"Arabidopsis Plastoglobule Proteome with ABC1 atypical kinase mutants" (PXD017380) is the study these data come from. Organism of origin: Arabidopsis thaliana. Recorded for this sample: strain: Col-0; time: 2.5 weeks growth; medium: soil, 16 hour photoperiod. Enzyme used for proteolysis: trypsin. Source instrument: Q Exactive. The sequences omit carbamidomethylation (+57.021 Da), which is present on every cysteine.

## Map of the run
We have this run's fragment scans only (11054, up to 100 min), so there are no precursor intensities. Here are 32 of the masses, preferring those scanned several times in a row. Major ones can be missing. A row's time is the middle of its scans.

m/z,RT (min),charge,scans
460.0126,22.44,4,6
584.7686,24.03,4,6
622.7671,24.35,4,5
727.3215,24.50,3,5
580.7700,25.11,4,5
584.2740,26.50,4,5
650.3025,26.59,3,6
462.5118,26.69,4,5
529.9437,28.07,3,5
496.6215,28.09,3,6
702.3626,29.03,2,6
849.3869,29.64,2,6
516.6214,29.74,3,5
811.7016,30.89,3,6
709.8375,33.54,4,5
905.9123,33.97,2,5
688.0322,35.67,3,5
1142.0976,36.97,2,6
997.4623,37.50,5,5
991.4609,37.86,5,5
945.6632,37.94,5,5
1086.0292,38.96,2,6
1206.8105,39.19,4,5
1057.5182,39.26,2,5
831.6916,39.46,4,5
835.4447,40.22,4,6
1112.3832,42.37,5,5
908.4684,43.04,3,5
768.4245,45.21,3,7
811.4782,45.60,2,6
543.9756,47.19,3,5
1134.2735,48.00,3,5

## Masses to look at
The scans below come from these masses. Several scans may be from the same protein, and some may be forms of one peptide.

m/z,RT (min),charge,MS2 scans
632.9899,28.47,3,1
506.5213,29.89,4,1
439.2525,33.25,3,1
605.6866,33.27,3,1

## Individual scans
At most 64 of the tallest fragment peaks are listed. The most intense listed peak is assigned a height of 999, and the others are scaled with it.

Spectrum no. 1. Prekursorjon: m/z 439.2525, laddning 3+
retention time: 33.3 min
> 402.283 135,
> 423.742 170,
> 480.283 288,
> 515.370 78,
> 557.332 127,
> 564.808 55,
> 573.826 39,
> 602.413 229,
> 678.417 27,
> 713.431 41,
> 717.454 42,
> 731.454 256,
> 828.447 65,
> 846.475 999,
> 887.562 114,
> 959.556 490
Suggested sequence: LGWIDESIVKR [99%]
From: 3-dehydroquinate synthase, chloroplastic (DHQS, Q8VYV7)
Annotation: 402.283 [y(3)], 515.370 [y(4)], 602.413 [y(5)], 731.454 [y(6)], 846.475 [y(7)], 423.742 [y(7)^2], 959.556 [y(8)], 480.283 [y(8)^2], 713.431 [y(6)-H2O], 564.808 [y(9)-NH3^2]

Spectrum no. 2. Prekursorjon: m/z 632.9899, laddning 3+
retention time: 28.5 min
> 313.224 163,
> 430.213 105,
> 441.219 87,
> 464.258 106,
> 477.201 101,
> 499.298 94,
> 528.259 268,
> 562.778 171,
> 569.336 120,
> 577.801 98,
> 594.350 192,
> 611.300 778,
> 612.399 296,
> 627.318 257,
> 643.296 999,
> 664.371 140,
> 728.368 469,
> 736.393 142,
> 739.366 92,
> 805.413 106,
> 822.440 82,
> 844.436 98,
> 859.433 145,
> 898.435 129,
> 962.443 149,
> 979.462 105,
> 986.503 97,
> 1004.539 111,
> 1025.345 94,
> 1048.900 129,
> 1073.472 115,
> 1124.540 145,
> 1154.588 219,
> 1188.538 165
Suggested sequence: AKLPTTPPESM[+15.9949]TVSM[+15.9949]FK [99%]
From: 3-dehydroquinate synthase, chloroplastic (DHQS, Q8VYV7)
Annotation: 441.219 [y(3)], 528.259 [y(4)], 627.318 [y(5)], 728.368 [y(6)], 962.443 [y(8)], 1188.538 [y(10)], 643.296 [y(11)^2], 313.224 [b(3)], 664.371 [y(6)-CH4SO], 898.435 [y(8)-CH4SO], 1073.472 [y(9)-H2O], 1124.540 [y(10)-CH4SO], 611.300 [y(11)-CH4SO^2], 1004.539 [b(10)-H2O]

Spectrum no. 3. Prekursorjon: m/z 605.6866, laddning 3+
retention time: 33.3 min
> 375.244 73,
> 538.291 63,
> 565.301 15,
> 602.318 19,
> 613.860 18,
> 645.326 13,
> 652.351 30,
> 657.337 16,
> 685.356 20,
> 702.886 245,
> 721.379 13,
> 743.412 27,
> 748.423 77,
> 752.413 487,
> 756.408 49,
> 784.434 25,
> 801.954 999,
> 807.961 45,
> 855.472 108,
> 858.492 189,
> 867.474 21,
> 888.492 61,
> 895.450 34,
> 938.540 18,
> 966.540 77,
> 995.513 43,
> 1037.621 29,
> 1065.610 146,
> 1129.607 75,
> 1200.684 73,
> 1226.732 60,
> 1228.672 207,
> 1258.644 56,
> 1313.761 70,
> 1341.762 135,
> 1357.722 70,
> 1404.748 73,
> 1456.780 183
Suggested sequence: VLVVTNDRVAPLYLDK [90%]
From: 3-dehydroquinate synthase, chloroplastic (DHQS, Q8VYV7)
Annotation: 538.291 [y(4)], 748.423 [y(6)], 652.351 [y(11)^2], 1404.748 [y(12)], 702.886 [y(12)^2], 752.413 [y(13)^2], 801.954 [y(14)^2], 858.492 [y(15)^2], 743.412 [y(13)-H2O^2], 602.318 [int. PLYLD]

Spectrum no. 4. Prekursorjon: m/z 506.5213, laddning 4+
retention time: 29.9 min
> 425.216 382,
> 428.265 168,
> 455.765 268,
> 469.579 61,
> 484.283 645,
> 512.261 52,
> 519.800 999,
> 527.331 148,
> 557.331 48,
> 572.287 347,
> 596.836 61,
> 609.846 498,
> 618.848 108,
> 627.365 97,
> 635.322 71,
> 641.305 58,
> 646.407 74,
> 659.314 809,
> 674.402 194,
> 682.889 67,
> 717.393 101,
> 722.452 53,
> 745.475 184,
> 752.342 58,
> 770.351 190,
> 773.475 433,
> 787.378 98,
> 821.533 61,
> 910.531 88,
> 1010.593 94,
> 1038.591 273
Suggested sequence: RGTIVFVHGAPTQSFSYR [99%]
From: hypothetical protein (At1g52510, A0A178W824)
Annotation: 425.216 [y(3)], 572.287 [y(4)], 659.314 [y(5)], 787.378 [y(6)], 428.265 [b(4)], 527.331 [b(5)], 674.402 [b(6)], 773.475 [b(7)], 910.531 [b(8)], 455.765 [b(8)^2], 484.283 [b(9)^2], 1038.591 [b(10)], 519.800 [b(10)^2], 618.848 [b(12)^2], 682.889 [b(13)^2], 641.305 [y(5)-H2O], 770.351 [y(6)-NH3], 609.846 [b(12)-H2O^2], 717.393 [b(14)-H2O^2], 646.407 [a(6)], 745.475 [a(7)], 1010.593 [a(10)]

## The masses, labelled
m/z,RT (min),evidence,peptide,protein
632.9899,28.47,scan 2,AKLPTTPPESM[+15.9949]TVSM[+15.9949]FK,DHQS
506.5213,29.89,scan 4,RGTIVFVHGAPTQSFSYR,hypothetical protein (A0A178W824)
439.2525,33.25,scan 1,LGWIDESIVKR,DHQS
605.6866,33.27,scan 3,VLVVTNDRVAPLYLDK,DHQS

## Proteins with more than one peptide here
- Scans 1, 2 and 3: 3 peptides of 3-dehydroquinate synthase, chloroplastic (DHQS, Q8VYV7). These scans cover residues 114-129, 361-371 and 379-395 of its 442 residues.